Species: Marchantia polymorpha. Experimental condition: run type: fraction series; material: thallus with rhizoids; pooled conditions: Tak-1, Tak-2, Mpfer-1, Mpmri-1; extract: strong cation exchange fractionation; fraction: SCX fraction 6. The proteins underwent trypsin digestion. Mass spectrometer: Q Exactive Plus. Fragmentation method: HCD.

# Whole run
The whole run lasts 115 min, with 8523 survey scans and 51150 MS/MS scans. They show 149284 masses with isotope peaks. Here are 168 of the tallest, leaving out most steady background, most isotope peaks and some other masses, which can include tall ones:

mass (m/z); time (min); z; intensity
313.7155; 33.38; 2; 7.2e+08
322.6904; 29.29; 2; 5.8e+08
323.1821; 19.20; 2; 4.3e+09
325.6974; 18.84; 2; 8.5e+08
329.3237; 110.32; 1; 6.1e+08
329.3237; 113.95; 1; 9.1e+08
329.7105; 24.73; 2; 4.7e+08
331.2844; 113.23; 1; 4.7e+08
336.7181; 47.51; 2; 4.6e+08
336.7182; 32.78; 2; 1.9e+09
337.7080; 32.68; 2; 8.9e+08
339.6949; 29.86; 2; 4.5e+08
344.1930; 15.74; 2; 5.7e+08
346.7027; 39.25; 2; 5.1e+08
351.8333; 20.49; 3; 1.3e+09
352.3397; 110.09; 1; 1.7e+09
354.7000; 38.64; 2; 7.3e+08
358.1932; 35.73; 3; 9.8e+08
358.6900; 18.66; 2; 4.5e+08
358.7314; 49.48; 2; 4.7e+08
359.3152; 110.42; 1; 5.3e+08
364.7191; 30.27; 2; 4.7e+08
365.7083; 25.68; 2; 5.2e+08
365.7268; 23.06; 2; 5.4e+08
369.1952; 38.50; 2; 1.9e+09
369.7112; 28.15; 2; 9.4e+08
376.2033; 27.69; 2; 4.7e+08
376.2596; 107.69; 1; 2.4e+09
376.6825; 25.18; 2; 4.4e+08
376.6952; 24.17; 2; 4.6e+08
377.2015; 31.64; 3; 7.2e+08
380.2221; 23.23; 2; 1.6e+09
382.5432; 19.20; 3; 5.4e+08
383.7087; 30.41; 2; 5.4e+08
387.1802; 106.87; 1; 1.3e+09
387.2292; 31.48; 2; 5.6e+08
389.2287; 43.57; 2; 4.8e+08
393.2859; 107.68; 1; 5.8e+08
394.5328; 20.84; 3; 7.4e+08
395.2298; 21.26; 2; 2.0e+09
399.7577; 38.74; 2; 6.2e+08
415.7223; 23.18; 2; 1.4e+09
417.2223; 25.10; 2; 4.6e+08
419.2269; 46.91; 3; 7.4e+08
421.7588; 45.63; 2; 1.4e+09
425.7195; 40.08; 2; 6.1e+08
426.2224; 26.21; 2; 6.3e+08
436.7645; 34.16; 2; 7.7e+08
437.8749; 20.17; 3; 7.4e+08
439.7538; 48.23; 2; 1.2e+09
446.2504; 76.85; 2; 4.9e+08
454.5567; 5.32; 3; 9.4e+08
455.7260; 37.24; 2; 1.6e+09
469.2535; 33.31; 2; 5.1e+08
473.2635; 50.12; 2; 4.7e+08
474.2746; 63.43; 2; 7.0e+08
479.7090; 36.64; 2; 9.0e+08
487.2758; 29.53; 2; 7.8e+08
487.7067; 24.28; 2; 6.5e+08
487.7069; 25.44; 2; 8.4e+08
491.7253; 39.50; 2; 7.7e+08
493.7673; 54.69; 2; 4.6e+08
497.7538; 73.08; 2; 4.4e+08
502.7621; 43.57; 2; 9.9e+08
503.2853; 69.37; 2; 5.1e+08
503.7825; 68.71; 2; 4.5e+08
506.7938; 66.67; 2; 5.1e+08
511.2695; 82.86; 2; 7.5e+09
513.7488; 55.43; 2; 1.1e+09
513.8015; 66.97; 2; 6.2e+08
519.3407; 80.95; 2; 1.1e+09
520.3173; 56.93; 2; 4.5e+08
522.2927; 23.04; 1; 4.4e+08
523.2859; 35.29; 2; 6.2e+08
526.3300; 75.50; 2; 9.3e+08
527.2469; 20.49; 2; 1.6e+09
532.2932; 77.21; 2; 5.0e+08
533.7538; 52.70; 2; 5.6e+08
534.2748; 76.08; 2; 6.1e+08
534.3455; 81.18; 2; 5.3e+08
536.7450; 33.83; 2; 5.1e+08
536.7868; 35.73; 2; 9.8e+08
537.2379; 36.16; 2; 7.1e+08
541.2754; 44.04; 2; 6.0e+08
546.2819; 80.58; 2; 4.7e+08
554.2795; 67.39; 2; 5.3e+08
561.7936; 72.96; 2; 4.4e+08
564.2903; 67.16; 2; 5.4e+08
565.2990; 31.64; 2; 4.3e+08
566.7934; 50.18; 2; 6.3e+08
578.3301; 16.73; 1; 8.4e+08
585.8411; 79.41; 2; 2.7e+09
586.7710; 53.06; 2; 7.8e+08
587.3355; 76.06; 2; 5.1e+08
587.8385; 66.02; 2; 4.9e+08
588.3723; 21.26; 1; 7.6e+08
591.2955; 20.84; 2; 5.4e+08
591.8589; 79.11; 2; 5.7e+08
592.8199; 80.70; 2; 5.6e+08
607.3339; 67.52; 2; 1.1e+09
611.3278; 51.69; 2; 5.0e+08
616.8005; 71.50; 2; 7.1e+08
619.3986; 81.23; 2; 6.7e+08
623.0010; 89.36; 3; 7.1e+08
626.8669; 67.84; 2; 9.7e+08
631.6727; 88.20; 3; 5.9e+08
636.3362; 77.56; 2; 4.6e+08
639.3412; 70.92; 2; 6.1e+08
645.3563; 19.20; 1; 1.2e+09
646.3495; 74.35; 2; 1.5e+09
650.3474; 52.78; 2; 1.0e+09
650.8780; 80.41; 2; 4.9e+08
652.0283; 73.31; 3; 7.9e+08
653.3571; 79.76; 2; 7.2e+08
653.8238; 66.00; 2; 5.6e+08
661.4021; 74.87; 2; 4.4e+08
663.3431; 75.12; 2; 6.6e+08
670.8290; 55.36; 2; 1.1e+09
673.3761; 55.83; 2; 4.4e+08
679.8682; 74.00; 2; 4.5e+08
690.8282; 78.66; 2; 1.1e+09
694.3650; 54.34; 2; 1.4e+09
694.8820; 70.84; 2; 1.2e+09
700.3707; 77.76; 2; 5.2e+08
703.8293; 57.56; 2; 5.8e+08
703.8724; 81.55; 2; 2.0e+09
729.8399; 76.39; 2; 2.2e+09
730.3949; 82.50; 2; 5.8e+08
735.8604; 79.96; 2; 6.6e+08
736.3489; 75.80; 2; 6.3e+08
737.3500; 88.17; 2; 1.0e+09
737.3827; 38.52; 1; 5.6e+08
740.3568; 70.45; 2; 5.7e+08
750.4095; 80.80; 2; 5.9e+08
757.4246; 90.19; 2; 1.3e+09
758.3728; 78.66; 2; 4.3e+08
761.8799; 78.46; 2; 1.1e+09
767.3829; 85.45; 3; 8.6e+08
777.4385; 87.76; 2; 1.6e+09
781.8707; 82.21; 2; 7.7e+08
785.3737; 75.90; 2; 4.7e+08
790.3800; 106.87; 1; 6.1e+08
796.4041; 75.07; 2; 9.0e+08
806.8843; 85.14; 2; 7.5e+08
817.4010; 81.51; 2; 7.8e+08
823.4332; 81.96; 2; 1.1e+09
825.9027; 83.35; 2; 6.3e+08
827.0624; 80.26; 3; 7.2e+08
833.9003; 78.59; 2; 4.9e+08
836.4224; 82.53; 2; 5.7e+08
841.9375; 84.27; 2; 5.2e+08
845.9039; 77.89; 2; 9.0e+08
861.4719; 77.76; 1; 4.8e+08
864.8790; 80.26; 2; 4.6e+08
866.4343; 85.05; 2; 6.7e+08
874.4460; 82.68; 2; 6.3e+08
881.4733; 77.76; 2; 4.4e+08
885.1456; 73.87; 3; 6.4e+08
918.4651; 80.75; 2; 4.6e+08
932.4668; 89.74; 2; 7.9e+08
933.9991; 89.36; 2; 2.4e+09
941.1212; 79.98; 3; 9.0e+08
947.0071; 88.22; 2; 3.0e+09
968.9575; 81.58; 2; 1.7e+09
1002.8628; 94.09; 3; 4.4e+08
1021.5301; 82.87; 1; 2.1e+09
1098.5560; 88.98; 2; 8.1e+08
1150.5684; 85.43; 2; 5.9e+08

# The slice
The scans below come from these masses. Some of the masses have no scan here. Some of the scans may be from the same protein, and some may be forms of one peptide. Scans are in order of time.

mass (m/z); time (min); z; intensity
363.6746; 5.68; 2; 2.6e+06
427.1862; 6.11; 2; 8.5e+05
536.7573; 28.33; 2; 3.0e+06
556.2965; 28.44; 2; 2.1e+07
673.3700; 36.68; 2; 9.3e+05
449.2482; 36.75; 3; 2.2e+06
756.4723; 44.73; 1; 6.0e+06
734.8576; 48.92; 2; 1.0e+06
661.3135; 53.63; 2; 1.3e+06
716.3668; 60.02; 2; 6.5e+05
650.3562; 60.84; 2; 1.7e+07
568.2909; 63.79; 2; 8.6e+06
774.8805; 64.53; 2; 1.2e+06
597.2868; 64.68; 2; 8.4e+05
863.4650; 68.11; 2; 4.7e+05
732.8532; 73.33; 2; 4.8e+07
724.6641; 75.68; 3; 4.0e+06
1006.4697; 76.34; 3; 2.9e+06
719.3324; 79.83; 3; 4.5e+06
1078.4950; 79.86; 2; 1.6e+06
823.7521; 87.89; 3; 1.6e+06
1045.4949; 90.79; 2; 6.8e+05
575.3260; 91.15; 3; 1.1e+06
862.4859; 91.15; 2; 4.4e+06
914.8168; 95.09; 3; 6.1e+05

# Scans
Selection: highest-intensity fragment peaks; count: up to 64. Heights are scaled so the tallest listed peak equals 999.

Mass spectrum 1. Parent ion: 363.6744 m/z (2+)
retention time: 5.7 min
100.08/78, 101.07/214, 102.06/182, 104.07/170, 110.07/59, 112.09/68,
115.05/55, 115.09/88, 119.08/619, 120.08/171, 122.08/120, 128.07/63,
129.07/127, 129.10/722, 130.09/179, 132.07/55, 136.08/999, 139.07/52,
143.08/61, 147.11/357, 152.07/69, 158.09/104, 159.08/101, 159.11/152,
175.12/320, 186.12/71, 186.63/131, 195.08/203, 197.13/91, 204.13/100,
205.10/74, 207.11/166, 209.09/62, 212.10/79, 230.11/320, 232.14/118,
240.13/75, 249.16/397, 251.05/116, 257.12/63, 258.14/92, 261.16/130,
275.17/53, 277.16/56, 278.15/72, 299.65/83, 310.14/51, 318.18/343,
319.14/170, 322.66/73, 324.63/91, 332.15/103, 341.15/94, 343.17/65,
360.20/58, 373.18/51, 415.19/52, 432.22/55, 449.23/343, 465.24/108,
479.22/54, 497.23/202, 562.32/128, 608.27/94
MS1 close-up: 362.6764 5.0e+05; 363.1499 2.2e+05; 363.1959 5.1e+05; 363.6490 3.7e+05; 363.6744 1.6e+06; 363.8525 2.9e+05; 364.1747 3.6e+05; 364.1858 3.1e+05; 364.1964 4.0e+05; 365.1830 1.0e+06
Putative peptide: no peptide assigned

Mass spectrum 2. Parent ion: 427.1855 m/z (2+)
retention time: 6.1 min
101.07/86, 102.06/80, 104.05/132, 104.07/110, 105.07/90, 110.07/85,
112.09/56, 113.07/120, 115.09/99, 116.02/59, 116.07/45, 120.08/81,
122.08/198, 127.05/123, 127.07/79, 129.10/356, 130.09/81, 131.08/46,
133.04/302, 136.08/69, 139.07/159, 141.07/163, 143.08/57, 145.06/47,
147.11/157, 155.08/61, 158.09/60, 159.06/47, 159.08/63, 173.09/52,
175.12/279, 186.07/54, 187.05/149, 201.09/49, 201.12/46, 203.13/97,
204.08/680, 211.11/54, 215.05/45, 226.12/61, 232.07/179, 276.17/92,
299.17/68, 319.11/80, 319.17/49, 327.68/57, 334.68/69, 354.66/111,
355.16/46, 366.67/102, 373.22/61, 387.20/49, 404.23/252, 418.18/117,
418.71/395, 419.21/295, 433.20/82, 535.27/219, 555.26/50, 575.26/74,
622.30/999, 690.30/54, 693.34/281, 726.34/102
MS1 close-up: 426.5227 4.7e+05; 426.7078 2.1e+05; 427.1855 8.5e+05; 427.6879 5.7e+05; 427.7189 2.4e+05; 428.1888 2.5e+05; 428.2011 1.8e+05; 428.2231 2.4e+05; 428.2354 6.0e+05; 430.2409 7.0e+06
Putative peptide: C[Carbamidomethyl]ASMQTR - near certain
From: Peroxidase (AXG93_352s1010, A0A176VTX6)
Identified fragments:
  175.12 y1
  276.17 y2
  404.23 y3
  535.27 y4
  622.30 y5
  693.34 y6
  232.07 b2
  319.11 b3
  158.09 y1-NH3
  387.20 y3-NH3
  133.04 a1
  204.08 a2
  418.18 prec-H2O^2
  131.08 AS-CO internal
  141.07 AS-H2O internal
  159.08 AS internal
  101.07 imm(Q)
  104.05 imm(M)
  112.09 imm(R-NH3)

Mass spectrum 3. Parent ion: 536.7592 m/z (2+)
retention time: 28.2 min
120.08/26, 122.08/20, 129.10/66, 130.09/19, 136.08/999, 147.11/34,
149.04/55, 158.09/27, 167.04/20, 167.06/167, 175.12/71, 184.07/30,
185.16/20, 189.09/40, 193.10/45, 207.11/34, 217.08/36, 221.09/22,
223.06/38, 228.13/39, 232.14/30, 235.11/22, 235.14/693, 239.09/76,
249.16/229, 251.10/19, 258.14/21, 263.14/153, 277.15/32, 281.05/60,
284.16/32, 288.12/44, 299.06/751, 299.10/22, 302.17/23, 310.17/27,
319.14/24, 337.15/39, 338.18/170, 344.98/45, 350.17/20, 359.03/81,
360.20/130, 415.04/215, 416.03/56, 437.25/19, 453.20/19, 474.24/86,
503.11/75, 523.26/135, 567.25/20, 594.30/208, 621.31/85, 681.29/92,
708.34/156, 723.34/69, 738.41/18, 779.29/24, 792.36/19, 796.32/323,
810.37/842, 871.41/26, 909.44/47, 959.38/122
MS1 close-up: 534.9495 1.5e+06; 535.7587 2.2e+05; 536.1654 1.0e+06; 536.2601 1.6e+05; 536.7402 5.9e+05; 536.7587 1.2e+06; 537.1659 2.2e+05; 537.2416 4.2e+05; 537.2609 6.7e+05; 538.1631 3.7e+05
Putative peptide: YVSEAYGAGR - near certain
From: Ammonium transporter (AXG93_857s1490, A0A176WD44)
Identified fragments:
  175.12 y1
  232.14 y2
  360.20 y4
  523.26 y5
  594.30 y6
  723.34 y7
  810.37 y8
  909.44 y9
  263.14 b2
  350.17 b3
  158.09 y1-NH3
  792.36 y8-H2O
  235.14 a2
  189.09 SE-CO internal
  207.11 AY-CO internal
  217.08 SE internal
  235.11 AY internal
  288.12 SEA internal
  136.08 imm(Y)

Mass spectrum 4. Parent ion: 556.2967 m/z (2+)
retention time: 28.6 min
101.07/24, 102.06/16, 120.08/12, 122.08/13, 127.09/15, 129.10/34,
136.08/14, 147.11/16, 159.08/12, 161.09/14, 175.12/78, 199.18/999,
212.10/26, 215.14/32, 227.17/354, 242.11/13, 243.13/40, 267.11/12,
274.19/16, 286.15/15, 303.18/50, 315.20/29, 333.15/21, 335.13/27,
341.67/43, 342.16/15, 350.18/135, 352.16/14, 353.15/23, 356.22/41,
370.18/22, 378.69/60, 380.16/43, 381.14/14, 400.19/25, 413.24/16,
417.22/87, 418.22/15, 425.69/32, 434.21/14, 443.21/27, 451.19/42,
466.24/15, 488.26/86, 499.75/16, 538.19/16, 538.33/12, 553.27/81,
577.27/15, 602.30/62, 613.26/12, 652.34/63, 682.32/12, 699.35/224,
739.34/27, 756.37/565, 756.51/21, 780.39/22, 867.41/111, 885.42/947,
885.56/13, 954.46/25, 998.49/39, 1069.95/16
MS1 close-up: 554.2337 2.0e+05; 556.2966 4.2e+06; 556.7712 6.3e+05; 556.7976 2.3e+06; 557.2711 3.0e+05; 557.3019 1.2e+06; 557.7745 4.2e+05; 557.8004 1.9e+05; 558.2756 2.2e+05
Putative peptide: LIEGPNANQR - near certain
From: AIG1-type G domain-containing protein (AXG93_3559s1010, A0A176WN24)
Identified fragments:
  175.12 y1
  303.18 y2
  417.22 y3
  488.26 y4
  602.30 y5
  699.35 y6
  350.18 y6^2
  756.37 y7
  378.69 y7^2
  885.42 y8
  443.21 y8^2
  998.49 y9
  499.75 y9^2
  227.17 b2
  356.22 b3
  413.24 b4
  286.15 y2-NH3
  400.19 y3-NH3
  682.32 y6-NH3
  341.67 y6-NH3^2
  739.34 y7-NH3
  370.18 y7-NH3^2
  867.41 y8-H2O
  434.21 y8-H2O^2
  199.18 a2
  212.10 PN internal
  215.14 IE-CO internal
  243.13 IE internal
  101.07 imm(Q)
  102.06 imm(E)

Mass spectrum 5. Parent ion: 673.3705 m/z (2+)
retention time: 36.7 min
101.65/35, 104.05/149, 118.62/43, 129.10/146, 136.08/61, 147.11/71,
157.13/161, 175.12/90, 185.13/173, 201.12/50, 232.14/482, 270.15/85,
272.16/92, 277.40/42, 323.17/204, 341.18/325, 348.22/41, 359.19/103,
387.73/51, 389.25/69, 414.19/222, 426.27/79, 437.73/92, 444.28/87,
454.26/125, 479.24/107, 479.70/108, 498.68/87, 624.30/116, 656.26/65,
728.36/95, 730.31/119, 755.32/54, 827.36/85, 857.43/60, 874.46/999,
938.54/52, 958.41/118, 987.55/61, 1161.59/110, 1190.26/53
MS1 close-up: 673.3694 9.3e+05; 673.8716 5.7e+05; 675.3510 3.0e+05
Putative peptide: ALSSIPSSVDNKK - near certain
From: Uncharacterized protein (AXG93_1299s1150, A0A176WQC0)
Identified fragments:
  147.11 y1
  389.25 y3
  874.46 y8
  437.73 y8^2
  987.55 y9
  1161.59 y11
  185.13 b2
  272.16 b3
  359.19 b4
  129.10 y1-H2O
  857.43 y8-NH3
  341.18 b4-H2O
  454.26 b5-H2O
  157.13 a2
  201.12 LS internal

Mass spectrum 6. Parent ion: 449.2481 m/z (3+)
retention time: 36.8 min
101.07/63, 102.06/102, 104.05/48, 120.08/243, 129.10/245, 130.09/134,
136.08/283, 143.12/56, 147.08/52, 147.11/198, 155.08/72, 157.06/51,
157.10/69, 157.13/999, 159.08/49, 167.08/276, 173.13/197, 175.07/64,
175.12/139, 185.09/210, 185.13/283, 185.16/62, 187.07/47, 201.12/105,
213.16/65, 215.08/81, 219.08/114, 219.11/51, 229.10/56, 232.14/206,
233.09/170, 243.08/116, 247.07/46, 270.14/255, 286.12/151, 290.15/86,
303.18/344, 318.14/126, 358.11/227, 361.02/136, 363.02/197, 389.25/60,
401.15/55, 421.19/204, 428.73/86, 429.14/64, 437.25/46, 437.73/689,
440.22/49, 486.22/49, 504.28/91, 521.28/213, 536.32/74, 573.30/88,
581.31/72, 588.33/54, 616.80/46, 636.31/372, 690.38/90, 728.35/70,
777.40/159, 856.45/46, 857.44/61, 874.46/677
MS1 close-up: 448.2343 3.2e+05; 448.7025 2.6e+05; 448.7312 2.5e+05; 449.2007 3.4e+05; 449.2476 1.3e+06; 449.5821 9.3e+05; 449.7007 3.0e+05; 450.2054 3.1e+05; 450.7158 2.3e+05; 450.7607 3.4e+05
Same neutral mass as scan 5, at another charge and at about the same time. Recurring here: that scan's b2, y1, y3, y8 and y8^2.
Putative peptide: ALSSIPSSVDNKK - near certain
From: Uncharacterized protein (AXG93_1299s1150, A0A176WQC0)
Identified fragments:
  147.11 y1
  389.25 y3
  504.28 y4
  690.38 y6
  777.40 y7
  874.46 y8
  437.73 y8^2
  581.31 y11^2
  185.13 b2
  129.10 y1-H2O
  130.09 y1-NH3
  856.45 y8-H2O
  857.44 y8-NH3
  428.73 y8-H2O^2
  157.13 a2
  486.22 PSSVD internal

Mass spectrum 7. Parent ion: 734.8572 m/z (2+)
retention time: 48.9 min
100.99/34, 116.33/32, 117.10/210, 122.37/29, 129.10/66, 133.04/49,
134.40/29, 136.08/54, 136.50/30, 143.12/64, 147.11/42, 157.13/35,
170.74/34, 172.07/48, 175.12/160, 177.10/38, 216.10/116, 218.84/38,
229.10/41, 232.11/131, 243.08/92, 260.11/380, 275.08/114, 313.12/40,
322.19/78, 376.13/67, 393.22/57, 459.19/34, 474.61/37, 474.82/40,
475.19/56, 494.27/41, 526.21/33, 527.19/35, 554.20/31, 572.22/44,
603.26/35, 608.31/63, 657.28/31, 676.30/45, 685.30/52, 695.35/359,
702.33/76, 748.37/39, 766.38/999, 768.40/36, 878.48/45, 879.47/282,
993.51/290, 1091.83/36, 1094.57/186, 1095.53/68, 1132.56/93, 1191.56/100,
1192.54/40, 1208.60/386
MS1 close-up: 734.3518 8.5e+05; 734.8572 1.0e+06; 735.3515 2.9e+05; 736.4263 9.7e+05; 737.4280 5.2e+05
Putative peptide: VC[Carbamidomethyl]NTNIASNTAFR with an M+1 precursor - near certain
From: xanthine dehydrogenase (AXG93_1040s1020, A0A176VEQ9)
Identified fragments:
  175.12 y1
  322.19 y2
  393.22 y3
  494.27 y4
  608.31 y5
  695.35 y6
  766.38 y7
  879.47 y8
  993.51 y9
  1094.57 y10
  1208.60 y11
  260.11 b2
  475.19 b4
  702.33 b6
  748.37 y7-H2O
  1191.56 y11-NH3
  676.30 y12-NH3^2
  572.22 b5-NH3
  685.30 b6-NH3
  232.11 a2
  216.10 NT internal
  275.08 C[Carbamidomethyl]N internal
  376.13 C[Carbamidomethyl]NT internal
  133.04 imm(C(cam))

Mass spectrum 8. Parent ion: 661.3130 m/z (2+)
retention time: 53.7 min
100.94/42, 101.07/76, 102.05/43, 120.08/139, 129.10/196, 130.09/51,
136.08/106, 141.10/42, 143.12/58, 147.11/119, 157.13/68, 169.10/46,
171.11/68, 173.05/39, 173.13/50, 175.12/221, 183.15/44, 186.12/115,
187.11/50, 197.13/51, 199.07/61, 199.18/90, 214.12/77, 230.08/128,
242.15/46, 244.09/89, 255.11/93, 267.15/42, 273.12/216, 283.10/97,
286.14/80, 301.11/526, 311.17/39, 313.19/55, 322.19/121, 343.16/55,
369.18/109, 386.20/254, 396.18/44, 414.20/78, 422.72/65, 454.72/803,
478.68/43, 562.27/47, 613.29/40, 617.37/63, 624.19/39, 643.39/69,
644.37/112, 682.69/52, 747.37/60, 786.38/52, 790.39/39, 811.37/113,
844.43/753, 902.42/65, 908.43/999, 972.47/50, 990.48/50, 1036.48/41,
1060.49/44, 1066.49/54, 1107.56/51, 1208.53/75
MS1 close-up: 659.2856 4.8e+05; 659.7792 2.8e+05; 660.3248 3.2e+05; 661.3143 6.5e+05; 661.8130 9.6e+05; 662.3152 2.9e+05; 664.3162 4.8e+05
Putative peptide: IGDGAPGGM[Oxidation]VEFR - very likely
From: xanthine dehydrogenase (AXG93_1040s1020, A0A176VEQ9)
Identified fragments:
  175.12 y1
  322.19 y2
  811.37 y7
  908.43 y8
  454.72 y8^2
  1036.48 y10
  1208.53 y12
  171.11 b2
  286.14 b3
  343.16 b4
  414.20 b5
  747.37 y7-CH4SO
  844.43 y8-CH4SO
  422.72 y8-CH4SO^2
  396.18 b5-H2O
  143.12 a2
  386.20 a5
  230.08 GDG internal
  244.09 DGA internal
  301.11 GDGA internal
  102.05 imm(E)
  120.08 imm(F)

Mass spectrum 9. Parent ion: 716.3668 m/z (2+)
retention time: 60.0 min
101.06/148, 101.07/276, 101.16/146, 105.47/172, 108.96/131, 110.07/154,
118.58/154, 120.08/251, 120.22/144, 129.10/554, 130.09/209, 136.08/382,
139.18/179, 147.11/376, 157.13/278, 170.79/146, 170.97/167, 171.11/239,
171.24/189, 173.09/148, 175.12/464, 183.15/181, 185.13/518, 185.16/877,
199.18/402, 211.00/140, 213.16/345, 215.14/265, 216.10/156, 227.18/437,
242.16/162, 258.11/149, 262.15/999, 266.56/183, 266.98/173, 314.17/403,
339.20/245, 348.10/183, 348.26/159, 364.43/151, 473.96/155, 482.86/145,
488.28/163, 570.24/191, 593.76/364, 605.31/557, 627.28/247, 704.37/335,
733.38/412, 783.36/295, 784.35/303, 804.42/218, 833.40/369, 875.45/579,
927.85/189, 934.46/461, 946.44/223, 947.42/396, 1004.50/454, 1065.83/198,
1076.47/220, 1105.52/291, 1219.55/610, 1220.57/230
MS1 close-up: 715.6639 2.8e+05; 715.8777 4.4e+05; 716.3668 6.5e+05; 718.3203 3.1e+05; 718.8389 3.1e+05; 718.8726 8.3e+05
Putative peptide: LVNGNTEVGIEMR - near certain
From: xanthine dehydrogenase (AXG93_1040s1020, A0A176VEQ9)
Identified fragments:
  175.12 y1
  605.31 y5
  704.37 y6
  833.40 y7
  934.46 y8
  1105.52 y10
  1219.55 y11
  213.16 b2
  185.16 a2

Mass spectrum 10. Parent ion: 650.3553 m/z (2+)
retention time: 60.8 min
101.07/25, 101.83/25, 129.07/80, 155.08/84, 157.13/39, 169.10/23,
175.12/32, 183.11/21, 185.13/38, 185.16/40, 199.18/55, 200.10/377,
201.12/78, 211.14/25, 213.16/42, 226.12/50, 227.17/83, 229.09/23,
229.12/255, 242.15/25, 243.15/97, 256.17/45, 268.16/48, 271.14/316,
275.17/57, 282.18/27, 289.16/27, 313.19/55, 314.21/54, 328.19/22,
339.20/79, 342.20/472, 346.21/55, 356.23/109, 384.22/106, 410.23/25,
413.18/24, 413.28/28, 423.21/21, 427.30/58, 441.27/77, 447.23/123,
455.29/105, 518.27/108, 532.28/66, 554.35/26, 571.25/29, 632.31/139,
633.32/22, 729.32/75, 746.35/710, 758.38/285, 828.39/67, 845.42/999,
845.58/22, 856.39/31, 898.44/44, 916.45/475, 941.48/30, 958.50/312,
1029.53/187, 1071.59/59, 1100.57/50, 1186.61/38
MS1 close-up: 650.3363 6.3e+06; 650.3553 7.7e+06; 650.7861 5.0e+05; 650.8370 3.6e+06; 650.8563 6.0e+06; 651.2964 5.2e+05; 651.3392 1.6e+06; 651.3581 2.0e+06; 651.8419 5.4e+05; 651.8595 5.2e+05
Putative peptide: LDILVNNAGTNR - near certain
From: Thioredoxin-like protein 4B (AXG93_3217s1310, A0A176VY82)
Identified fragments:
  175.12 y1
  289.16 y2
  447.23 y4
  518.27 y5
  632.31 y6
  746.35 y7
  845.42 y8
  423.21 y8^2
  958.50 y9
  1071.59 y10
  1186.61 y11
  229.12 b2
  342.20 b3
  455.29 b4
  554.35 b5
  729.32 y7-NH3
  828.39 y8-NH3
  941.48 y9-NH3
  201.12 a2
  185.16 LV-CO internal
  199.18 IL-CO internal
  213.16 LV internal
  227.17 IL internal
  229.09 NN internal
  441.27 DILV internal
Probable second peptide in the scan: GAAALASPEWAGAK (2+), giving b2 129.07, b3 200.10, b4 271.14, y3 275.17, y4 346.21, b5 384.22, y5 532.28, y7 758.38, y9 916.45, y10 1029.53, y11 1100.57

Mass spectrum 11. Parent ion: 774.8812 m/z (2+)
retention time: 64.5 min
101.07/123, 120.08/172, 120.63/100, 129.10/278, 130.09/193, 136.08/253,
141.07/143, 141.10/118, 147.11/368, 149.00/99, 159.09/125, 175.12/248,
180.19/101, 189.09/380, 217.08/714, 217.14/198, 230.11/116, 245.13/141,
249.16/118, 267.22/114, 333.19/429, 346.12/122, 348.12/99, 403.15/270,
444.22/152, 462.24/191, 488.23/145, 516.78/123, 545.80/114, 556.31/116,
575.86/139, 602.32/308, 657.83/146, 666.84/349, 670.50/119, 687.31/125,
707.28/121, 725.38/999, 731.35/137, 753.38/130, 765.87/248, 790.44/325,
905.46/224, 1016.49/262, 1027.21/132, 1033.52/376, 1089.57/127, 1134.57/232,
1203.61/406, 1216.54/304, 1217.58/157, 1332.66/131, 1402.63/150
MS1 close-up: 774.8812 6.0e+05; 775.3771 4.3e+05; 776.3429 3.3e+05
Putative peptide: SEEGLQDSLKEWK - near certain
From: Thioredoxin-like protein 4B (AXG93_3217s1310, A0A176VY82)
Identified fragments:
  147.11 y1
  333.19 y2
  462.24 y3
  790.44 y6
  905.46 y7
  1033.52 y8
  1203.61 y10
  602.32 y10^2
  1332.66 y11
  666.84 y11^2
  217.08 b2
  346.12 b3
  403.15 b4
  1402.63 b12
  129.10 y1-H2O
  130.09 y1-NH3
  444.22 y3-H2O
  1016.49 y8-NH3
  657.83 y11-H2O^2
  189.09 a2
  765.87 prec-H2O^2
  101.07 imm(Q)
  159.09 imm(W)

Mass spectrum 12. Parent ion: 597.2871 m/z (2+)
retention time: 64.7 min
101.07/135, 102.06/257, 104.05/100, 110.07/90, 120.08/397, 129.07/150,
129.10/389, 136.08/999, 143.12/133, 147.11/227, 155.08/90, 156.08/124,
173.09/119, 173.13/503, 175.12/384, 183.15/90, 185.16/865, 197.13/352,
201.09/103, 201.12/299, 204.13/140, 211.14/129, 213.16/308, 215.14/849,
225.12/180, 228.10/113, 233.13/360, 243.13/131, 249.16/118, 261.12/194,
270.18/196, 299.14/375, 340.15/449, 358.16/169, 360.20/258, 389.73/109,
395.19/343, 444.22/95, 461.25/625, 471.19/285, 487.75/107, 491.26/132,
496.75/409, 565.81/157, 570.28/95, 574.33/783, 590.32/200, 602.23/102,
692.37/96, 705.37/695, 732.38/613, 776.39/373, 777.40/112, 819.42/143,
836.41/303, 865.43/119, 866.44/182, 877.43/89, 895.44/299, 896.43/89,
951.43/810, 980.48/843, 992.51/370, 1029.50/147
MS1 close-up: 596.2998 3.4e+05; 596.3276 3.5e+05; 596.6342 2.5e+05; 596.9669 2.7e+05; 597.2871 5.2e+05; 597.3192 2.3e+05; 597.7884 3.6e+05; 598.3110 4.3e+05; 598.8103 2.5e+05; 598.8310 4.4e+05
Putative peptide: EIDMMITGQR - near certain
From: xanthine dehydrogenase (AXG93_1040s1020, A0A176VEQ9)
Identified fragments:
  175.12 y1
  360.20 y3
  461.25 y4
  574.33 y5
  705.37 y6
  836.41 y7
  951.43 y8
  243.13 b2
  358.16 b3
  225.12 b2-H2O
  340.15 b3-H2O
  471.19 b4-H2O
  602.23 b5-H2O
  102.06 a1
  215.14 a2
  101.07 imm(Q)
  104.05 imm(M)

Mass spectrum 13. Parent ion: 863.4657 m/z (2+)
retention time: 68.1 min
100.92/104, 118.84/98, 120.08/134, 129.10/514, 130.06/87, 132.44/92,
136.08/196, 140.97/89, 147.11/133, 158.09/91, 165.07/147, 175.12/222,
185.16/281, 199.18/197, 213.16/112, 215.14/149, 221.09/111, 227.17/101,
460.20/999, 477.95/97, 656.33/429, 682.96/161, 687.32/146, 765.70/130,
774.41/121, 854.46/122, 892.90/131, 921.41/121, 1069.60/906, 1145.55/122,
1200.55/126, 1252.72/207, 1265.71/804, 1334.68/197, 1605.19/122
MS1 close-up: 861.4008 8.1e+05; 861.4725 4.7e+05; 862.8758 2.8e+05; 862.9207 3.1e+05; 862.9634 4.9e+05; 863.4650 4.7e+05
Putative peptide: KSEDPVPVVLVENSGR with an M+1 precursor - very likely
From: AIG1-type G domain-containing protein (AXG93_3559s1010, A0A176WN24)
Identified fragments:
  175.12 y1
  774.41 y7
  1069.60 y10
  1265.71 y12
  460.20 b4
  656.33 b6
  158.09 y1-NH3
  854.46 prec-NH3^2
  185.16 VL-CO internal
  213.16 VL internal

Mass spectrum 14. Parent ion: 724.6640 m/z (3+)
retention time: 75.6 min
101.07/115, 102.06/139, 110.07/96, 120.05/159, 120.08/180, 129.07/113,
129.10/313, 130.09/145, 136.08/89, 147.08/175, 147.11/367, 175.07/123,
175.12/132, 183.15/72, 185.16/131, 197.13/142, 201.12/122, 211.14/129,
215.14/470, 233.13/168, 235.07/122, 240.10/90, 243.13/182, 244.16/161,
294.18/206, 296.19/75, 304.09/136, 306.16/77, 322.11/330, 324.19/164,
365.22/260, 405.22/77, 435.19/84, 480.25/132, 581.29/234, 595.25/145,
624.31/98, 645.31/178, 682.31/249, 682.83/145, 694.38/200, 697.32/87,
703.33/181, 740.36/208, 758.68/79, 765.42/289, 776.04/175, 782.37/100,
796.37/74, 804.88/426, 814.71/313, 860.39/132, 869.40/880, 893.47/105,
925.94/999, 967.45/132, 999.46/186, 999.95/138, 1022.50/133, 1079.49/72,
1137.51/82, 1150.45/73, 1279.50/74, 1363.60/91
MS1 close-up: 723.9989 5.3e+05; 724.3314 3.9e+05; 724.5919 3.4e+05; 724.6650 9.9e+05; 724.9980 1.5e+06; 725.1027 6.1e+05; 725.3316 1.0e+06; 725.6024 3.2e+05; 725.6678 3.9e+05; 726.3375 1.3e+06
Putative peptide: SSM[Oxidation]LEEDRADEQAITDAFK - near certain
From: AIG1-type G domain-containing protein (AXG93_3559s1010, A0A176WN24)
Identified fragments:
  147.11 y1
  294.18 y2
  365.22 y3
  480.25 y4
  581.29 y5
  694.38 y6
  765.42 y7
  893.47 y8
  1022.50 y9
  740.36 y13^2
  804.88 y14^2
  869.40 y15^2
  925.94 y16^2
  999.46 y17^2
  175.07 b2
  322.11 b3
  435.19 b4
  1279.50 b11
  129.10 y1-H2O
  130.09 y1-NH3
  796.37 y14-NH3^2
  860.39 y15-H2O^2
  304.09 b3-H2O
  147.08 a2
  703.33 prec-CH4SO^3
  197.13 IT-H2O internal
  215.14 IT internal
  235.07 SM[Oxidation] internal
  243.13 LE internal
  101.07 imm(Q)
  102.06 imm(E)
  120.08 imm(F)

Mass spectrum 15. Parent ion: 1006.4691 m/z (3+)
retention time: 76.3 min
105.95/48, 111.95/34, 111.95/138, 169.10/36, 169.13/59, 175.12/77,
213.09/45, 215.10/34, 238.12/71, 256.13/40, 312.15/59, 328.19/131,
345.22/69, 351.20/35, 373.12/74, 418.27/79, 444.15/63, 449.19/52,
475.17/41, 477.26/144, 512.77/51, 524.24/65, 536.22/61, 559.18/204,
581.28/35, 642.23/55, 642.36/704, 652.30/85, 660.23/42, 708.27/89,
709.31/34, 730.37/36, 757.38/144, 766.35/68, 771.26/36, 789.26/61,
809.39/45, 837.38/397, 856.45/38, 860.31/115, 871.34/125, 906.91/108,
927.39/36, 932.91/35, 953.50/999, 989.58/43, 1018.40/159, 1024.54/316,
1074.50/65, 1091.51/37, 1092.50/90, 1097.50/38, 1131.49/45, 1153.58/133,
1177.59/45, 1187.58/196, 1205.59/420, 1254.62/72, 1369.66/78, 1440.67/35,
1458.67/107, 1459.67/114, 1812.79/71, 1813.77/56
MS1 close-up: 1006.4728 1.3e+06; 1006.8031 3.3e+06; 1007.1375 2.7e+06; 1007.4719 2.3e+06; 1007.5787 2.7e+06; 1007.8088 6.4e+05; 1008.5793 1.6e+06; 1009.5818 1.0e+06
Putative peptide: SHEGLGAGGAPASLPDC[Carbamidomethyl]ADTEAPVDPAEAVR - near certain
From: Uncharacterized protein (AXG93_1299s1150, A0A176WQC0)
Identified fragments:
  175.12 y1
  345.22 y3
  642.36 y6
  757.38 y7
  856.45 y8
  953.50 y9
  477.26 y9^2
  1024.54 y10
  512.77 y10^2
  1153.58 y11
  1254.62 y12
  1369.66 y13
  1812.79 y17
  906.91 y17^2
  524.24 b5
  652.30 b7
  766.35 b9
  837.38 b10
  1092.50 b13
  1205.59 b14
  932.91 b20^2
  1074.50 b13-H2O
  1187.58 b14-H2O
  809.39 a10
  1177.59 a14
  169.10 AP internal
  213.09 PD internal
  215.10 VD internal
  238.12 PAS-H2O internal
  256.13 PAS internal
  312.15 PVD internal
  373.12 PDC[Carbamidomethyl] internal
  444.15 PDC[Carbamidomethyl]A internal
  559.18 PDC[Carbamidomethyl]AD internal
  660.23 PDC[Carbamidomethyl]ADT internal

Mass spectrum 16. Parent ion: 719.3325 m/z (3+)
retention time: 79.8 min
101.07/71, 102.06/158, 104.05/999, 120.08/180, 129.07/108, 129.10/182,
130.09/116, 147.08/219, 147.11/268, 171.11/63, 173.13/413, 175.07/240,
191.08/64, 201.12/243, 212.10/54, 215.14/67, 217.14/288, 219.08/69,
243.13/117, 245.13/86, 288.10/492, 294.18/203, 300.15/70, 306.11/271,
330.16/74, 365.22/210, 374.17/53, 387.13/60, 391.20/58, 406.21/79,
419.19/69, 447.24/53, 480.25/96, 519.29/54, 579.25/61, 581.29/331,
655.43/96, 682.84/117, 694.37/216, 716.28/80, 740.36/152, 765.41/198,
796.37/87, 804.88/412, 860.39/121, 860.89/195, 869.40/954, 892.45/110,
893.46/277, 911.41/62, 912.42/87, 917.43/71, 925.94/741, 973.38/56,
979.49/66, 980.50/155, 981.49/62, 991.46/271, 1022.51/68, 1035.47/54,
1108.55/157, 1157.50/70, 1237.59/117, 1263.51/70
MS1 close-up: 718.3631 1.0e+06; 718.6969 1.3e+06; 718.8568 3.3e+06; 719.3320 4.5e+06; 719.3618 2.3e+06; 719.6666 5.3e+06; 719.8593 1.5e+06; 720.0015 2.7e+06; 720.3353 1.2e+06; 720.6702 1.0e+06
Relative to scan 14, the neutral mass is about 15.99 Da lighter. Shared peaks include scan 14's y6, y7, y8, y9, y13^2, y14^2, y15^2 and y16^2. Shifted by that mass, divided by the ion's charge: scan 14's b3 to 306.11, b4 to 419.19, b11 to 1263.51, y17^2 to 991.46.
Putative peptide: SSMLEEDRADEQAITDAFK - near certain
From: AIG1-type G domain-containing protein (AXG93_3559s1010, A0A176WN24)
Identified fragments:
  147.11 y1
  294.18 y2
  365.22 y3
  480.25 y4
  581.29 y5
  694.37 y6
  765.41 y7
  893.46 y8
  447.24 y8^2
  1022.51 y9
  682.84 y12^2
  740.36 y13^2
  804.88 y14^2
  869.40 y15^2
  925.94 y16^2
  991.46 y17^2
  175.07 b2
  306.11 b3
  419.19 b4
  1263.51 b11
  129.10 y1-H2O
  130.09 y1-NH3
  796.37 y14-NH3^2
  860.39 y15-H2O^2
  917.43 y16-NH3^2
  288.10 b3-H2O
  147.08 a2
  391.20 a4
  191.08 SM-CO internal
  215.14 IT internal
  217.14 ML-CO internal
  219.08 SM internal
  243.13 LE internal
  245.13 ML internal
  374.17 MLE internal
  101.07 imm(Q)
  102.06 imm(E)
  104.05 imm(M)
  120.08 imm(F)
  860.89 y15-H2O^2+i
Probable second peptide in the scan: SLEGASPFEIMQK (2+), giving b2 201.12, b3 330.16, y3 406.21, y4 519.29, y7 892.45, y8 979.49

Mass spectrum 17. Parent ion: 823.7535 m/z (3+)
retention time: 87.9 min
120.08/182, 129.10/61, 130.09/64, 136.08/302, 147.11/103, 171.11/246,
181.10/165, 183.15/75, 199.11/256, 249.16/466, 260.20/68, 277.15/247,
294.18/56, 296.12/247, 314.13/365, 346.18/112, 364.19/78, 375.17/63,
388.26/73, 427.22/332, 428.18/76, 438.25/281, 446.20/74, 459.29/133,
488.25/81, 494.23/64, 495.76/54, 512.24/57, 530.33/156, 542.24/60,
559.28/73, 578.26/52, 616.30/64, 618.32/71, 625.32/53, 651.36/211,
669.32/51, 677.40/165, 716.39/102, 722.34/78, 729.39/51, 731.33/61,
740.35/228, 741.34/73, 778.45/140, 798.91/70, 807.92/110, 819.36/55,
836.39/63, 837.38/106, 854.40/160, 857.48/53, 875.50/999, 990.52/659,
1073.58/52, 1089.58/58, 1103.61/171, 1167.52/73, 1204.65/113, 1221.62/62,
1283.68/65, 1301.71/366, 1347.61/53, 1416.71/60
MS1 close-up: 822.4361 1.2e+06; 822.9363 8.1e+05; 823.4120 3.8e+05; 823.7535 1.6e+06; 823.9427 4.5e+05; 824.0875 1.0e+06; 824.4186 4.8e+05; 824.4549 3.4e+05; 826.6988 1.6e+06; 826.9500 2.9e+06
Putative peptide: LYSFSAANPTDPTIDPTFAAQLK with an M+1 precursor - near certain
From: Peroxidase (AXG93_352s1010, A0A176VTX6)
Identified fragments:
  147.11 y1
  260.20 y2
  388.26 y3
  459.29 y4
  530.33 y5
  677.40 y6
  778.45 y7
  875.50 y8
  438.25 y8^2
  990.52 y9
  495.76 y9^2
  1103.61 y10
  1204.65 y11
  1301.71 y12
  651.36 y12^2
  807.92 y15^2
  277.15 b2
  364.19 b3
  669.32 b6
  740.35 b7
  854.40 b8
  1167.52 b11
  129.10 y1-H2O
  130.09 y1-NH3
  857.48 y8-H2O
  798.91 y15-H2O^2
  346.18 b3-H2O
  722.34 b7-H2O
  836.39 b8-H2O
  837.38 b8-NH3
  1347.61 b13-H2O
  249.16 a2
  171.11 PT-CO internal
  181.10 PT-H2O internal
  199.11 PT internal
  296.12 PTD-H2O internal
  314.13 PTD internal
  427.22 DPTI internal
  428.18 NPTD internal
  488.25 PTFAA internal
  512.24 PTDPT internal
  625.32 PTDPTI internal
  120.08 imm(F)
  136.08 imm(Y)

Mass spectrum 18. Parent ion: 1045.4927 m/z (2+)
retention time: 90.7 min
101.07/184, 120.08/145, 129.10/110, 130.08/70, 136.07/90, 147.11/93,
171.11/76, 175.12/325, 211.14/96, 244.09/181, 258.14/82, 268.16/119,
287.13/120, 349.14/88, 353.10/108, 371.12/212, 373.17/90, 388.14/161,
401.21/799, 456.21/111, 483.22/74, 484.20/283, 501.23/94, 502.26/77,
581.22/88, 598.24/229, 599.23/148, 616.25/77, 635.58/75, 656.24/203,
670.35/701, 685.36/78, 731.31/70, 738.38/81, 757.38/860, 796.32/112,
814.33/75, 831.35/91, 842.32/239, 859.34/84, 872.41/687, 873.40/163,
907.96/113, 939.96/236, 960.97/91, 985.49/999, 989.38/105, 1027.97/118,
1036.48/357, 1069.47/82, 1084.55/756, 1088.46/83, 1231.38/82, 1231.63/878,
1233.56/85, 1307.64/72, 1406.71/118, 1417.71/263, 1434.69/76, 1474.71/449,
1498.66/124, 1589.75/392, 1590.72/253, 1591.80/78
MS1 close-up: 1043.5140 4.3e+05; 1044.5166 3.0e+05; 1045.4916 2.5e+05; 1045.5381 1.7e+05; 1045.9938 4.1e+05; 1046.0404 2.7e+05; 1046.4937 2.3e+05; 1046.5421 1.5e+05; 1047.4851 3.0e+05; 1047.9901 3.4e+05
Putative peptide: QDSGLDGWFVLDSPATPER - near certain
From: xanthine dehydrogenase (AXG93_1040s1020, A0A176VEQ9)
Identified fragments:
  175.12 y1
  401.21 y3
  502.26 y4
  670.35 y6
  757.38 y7
  872.41 y8
  985.49 y9
  1084.55 y10
  1231.63 y11
  1417.71 y12
  1474.71 y13
  1589.75 y14
  244.09 b2
  388.14 b4
  501.23 b5
  616.25 b6
  859.34 b8
  287.13 y2-NH3
  371.12 b4-NH3
  483.22 b5-H2O
  484.20 b5-NH3
  598.24 b6-H2O
  599.23 b6-NH3
  656.24 b7-NH3
  842.32 b8-NH3
  1088.46 b10-NH3
  101.07 a1
  1036.48 prec-H2O^2
  171.11 GL internal
  258.14 SGL internal
  373.17 DSGL internal
  120.08 imm(F)

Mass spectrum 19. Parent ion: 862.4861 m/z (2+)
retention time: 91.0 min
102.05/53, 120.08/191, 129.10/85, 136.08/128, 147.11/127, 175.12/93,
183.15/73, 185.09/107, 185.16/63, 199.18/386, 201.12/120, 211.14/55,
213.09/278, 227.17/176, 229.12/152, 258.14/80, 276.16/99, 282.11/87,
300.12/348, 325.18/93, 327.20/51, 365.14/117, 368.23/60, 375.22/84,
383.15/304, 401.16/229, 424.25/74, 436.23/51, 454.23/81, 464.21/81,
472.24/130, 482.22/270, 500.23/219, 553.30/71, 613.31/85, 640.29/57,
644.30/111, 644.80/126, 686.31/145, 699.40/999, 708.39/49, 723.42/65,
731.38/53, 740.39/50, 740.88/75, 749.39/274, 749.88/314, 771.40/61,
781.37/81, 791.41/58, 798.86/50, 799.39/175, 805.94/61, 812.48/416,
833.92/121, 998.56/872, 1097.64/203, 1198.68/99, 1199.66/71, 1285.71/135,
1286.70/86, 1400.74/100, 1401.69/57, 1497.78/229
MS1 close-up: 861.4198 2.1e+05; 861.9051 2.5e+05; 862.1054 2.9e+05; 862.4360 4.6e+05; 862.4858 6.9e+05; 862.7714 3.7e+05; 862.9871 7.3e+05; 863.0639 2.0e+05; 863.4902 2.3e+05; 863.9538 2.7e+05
Putative peptide: ILPDSTVWLPNLVEK - near certain
From: AIG1-type G domain-containing protein (AXG93_3559s1010, A0A176WN24)
Identified fragments:
  147.11 y1
  276.16 y2
  375.22 y3
  699.40 y6
  812.48 y7
  998.56 y8
  1097.64 y9
  1198.68 y10
  1285.71 y11
  1400.74 y12
  1497.78 y13
  749.39 y13^2
  805.94 y14^2
  227.17 b2
  129.10 y1-H2O
  258.14 y2-H2O
  740.39 y13-H2O^2
  740.88 y13-NH3^2
  708.39 b7-H2O
  199.18 a2
  183.15 LP-CO internal
  185.09 PD-CO internal
  201.12 TV internal
  211.14 LP internal
  213.09 PD internal
  229.12 VE internal
  282.11 PDS-H2O internal
  300.12 PDS internal
  325.18 LPN internal
  327.20 NLV internal
  401.16 PDST internal
  424.25 PNLV internal
  500.23 PDSTV internal
  553.30 PNLVE internal
  686.31 PDSTVW internal
  102.05 imm(E)

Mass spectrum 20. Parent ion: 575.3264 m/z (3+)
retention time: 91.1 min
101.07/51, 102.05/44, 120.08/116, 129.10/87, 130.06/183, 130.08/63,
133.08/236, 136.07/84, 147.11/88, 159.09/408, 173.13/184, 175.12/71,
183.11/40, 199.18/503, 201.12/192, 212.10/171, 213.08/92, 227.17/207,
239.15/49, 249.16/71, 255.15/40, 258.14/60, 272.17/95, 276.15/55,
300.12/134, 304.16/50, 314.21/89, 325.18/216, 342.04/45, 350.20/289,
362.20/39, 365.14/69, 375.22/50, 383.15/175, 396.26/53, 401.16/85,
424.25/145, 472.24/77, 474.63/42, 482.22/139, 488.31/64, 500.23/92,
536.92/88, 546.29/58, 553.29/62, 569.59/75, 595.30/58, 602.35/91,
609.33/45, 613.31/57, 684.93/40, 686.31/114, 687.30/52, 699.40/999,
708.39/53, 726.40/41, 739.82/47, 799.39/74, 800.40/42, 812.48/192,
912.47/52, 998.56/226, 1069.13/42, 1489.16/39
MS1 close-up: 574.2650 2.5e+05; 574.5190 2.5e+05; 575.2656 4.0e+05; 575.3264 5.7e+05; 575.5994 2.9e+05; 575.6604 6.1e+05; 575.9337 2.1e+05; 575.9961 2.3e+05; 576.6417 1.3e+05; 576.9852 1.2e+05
The same neutral mass as scan 19, in a different charge state and at about the same time. Recurring here: scan 19's b2, y1, y2, y3, y6, y7 and y8.
Putative peptide: ILPDSTVWLPNLVEK - near certain
From: AIG1-type G domain-containing protein (AXG93_3559s1010, A0A176WN24)
Identified fragments:
  147.11 y1
  276.15 y2
  375.22 y3
  488.31 y4
  602.35 y5
  699.40 y6
  350.20 y6^2
  812.48 y7
  998.56 y8
  227.17 b2
  726.40 b7
  912.47 b8
  129.10 y1-H2O
  130.08 y1-NH3
  258.14 y2-H2O
  609.33 b6-H2O
  708.39 b7-H2O
  199.18 a2
  173.13 TV-CO internal
  183.11 TV-H2O internal
  201.12 TV internal
  212.10 PN internal
  213.08 PD internal
  300.12 PDS internal
  325.18 LPN internal
  401.16 PDST internal
  424.25 PNLV internal
  500.23 PDSTV internal
  686.31 PDSTVW internal
  102.05 imm(E)
  159.09 imm(W)

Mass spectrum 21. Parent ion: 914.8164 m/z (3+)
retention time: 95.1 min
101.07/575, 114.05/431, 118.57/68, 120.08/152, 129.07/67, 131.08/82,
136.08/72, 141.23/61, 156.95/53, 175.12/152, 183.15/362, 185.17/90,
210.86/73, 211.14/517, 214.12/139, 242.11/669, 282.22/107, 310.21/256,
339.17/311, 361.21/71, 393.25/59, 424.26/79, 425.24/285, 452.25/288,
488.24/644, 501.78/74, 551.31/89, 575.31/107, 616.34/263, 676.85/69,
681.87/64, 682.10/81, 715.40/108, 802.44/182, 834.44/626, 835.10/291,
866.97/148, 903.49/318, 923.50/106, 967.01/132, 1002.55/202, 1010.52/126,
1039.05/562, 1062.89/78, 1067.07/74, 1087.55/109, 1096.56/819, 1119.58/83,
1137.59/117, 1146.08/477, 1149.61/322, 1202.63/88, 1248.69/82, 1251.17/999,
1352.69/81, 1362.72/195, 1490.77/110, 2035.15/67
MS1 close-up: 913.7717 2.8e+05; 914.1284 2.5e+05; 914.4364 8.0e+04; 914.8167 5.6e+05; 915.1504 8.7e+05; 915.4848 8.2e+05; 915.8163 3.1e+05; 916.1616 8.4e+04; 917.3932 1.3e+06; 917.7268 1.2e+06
Putative peptide: [Acetyl]-AQPLVDGSSLELQNVFVSTVKPSER - near certain
From: Uncharacterized protein (AXG93_1299s1150, A0A176WQC0)
Identified fragments:
  175.12 y1
  488.24 y4
  616.34 y5
  715.40 y6
  903.49 y8
  1002.55 y9
  501.78 y9^2
  1149.61 y10
  575.31 y10^2
  1248.69 y11
  1362.72 y12
  681.87 y12^2
  1490.77 y13
  802.44 y14^2
  866.97 y15^2
  923.50 y16^2
  967.01 y17^2
  1039.05 y19^2
  1096.56 y20^2
  1146.08 y21^2
  1202.63 y22^2
  1251.17 y23^2
  834.44 y23^3
  114.05 b1
  242.11 b2
  339.17 b3
  452.25 b4
  551.31 b5
  1010.52 b10
  1087.55 y20-H2O^2
  1137.59 y21-NH3^2
  1119.58 b21-NH3^2
  214.12 a2
  424.26 a4
  183.15 PL-CO internal
  211.14 PL internal
  310.21 PLV internal
  425.24 PLVD internal
  101.07 imm(Q)
  120.08 imm(F)

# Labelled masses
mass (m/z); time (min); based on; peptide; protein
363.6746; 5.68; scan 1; unlabelled; -
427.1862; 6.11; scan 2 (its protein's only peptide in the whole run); C[Carbamidomethyl]ASMQTR; Peroxidase (A0A176VTX6) (rests on one peptide)
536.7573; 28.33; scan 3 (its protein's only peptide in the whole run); YVSEAYGAGR; Ammonium transporter (A0A176WD44) (rests on one peptide)
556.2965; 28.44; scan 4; LIEGPNANQR; AIG1-type G domain-containing protein (A0A176WN24)
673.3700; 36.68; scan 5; ALSSIPSSVDNKK; Uncharacterized protein (A0A176WQC0)
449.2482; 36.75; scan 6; ALSSIPSSVDNKK; Uncharacterized protein (A0A176WQC0)
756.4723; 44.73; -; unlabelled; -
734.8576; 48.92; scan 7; VC[Carbamidomethyl]NTNIASNTAFR with an M+1 precursor; xanthine dehydrogenase (A0A176VEQ9)
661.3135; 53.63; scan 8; IGDGAPGGM[Oxidation]VEFR; xanthine dehydrogenase (A0A176VEQ9)
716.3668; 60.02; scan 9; LVNGNTEVGIEMR; xanthine dehydrogenase (A0A176VEQ9)
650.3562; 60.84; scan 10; LDILVNNAGTNR; Thioredoxin-like protein 4B (A0A176VY82)
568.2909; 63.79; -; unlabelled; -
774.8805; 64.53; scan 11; SEEGLQDSLKEWK; Thioredoxin-like protein 4B (A0A176VY82)
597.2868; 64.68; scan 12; EIDMMITGQR; xanthine dehydrogenase (A0A176VEQ9)
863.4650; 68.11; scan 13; KSEDPVPVVLVENSGR with an M+1 precursor; AIG1-type G domain-containing protein (A0A176WN24)
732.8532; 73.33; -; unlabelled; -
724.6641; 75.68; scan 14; SSM[Oxidation]LEEDRADEQAITDAFK; AIG1-type G domain-containing protein (A0A176WN24)
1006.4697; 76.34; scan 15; SHEGLGAGGAPASLPDC[Carbamidomethyl]ADTEAPVDPAEAVR; Uncharacterized protein (A0A176WQC0)
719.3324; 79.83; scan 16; SSMLEEDRADEQAITDAFK; AIG1-type G domain-containing protein (A0A176WN24)
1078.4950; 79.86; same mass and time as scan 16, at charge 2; SSMLEEDRADEQAITDAFK; AIG1-type G domain-containing protein (A0A176WN24)
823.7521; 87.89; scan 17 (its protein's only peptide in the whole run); LYSFSAANPTDPTIDPTFAAQLK with an M+1 precursor; Peroxidase (A0A176VTX6) (rests on one peptide)
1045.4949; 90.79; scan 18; QDSGLDGWFVLDSPATPER; xanthine dehydrogenase (A0A176VEQ9)
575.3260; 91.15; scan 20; ILPDSTVWLPNLVEK; AIG1-type G domain-containing protein (A0A176WN24)
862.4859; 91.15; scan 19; ILPDSTVWLPNLVEK; AIG1-type G domain-containing protein (A0A176WN24)
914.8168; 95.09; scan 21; [Acetyl]-AQPLVDGSSLELQNVFVSTVKPSER; Uncharacterized protein (A0A176WQC0)

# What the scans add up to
- Scans 2 and 17: 2 peptides of Peroxidase (AXG93_352s1010, A0A176VTX6). These scans cover residues 199-228 of its 324 residues.
- Scans 4, 13, 14, 16, 19 and 20: 4 peptides of AIG1-type G domain-containing protein (AXG93_3559s1010, A0A176WN24). These scans cover residues 299-314, 324-338, 356-365 and 413-431 of its 456 residues.
- Scans 5, 6, 15 and 21: 3 peptides of Uncharacterized protein (AXG93_1299s1150, A0A176WQC0). These scans cover residues 2-26, 255-285 and 333-345 of its 504 residues.
- Scans 7, 8, 9, 12 and 18: 5 peptides of xanthine dehydrogenase (AXG93_1040s1020, A0A176VEQ9). These scans cover residues 321-333, 562-574, 902-911, 972-984 and 1362-1380 of its 1404 residues.
- Scans 10 and 11: 2 peptides of Thioredoxin-like protein 4B (AXG93_3217s1310, A0A176VY82). These scans cover residues 51-63 and 97-108 of its 453 residues.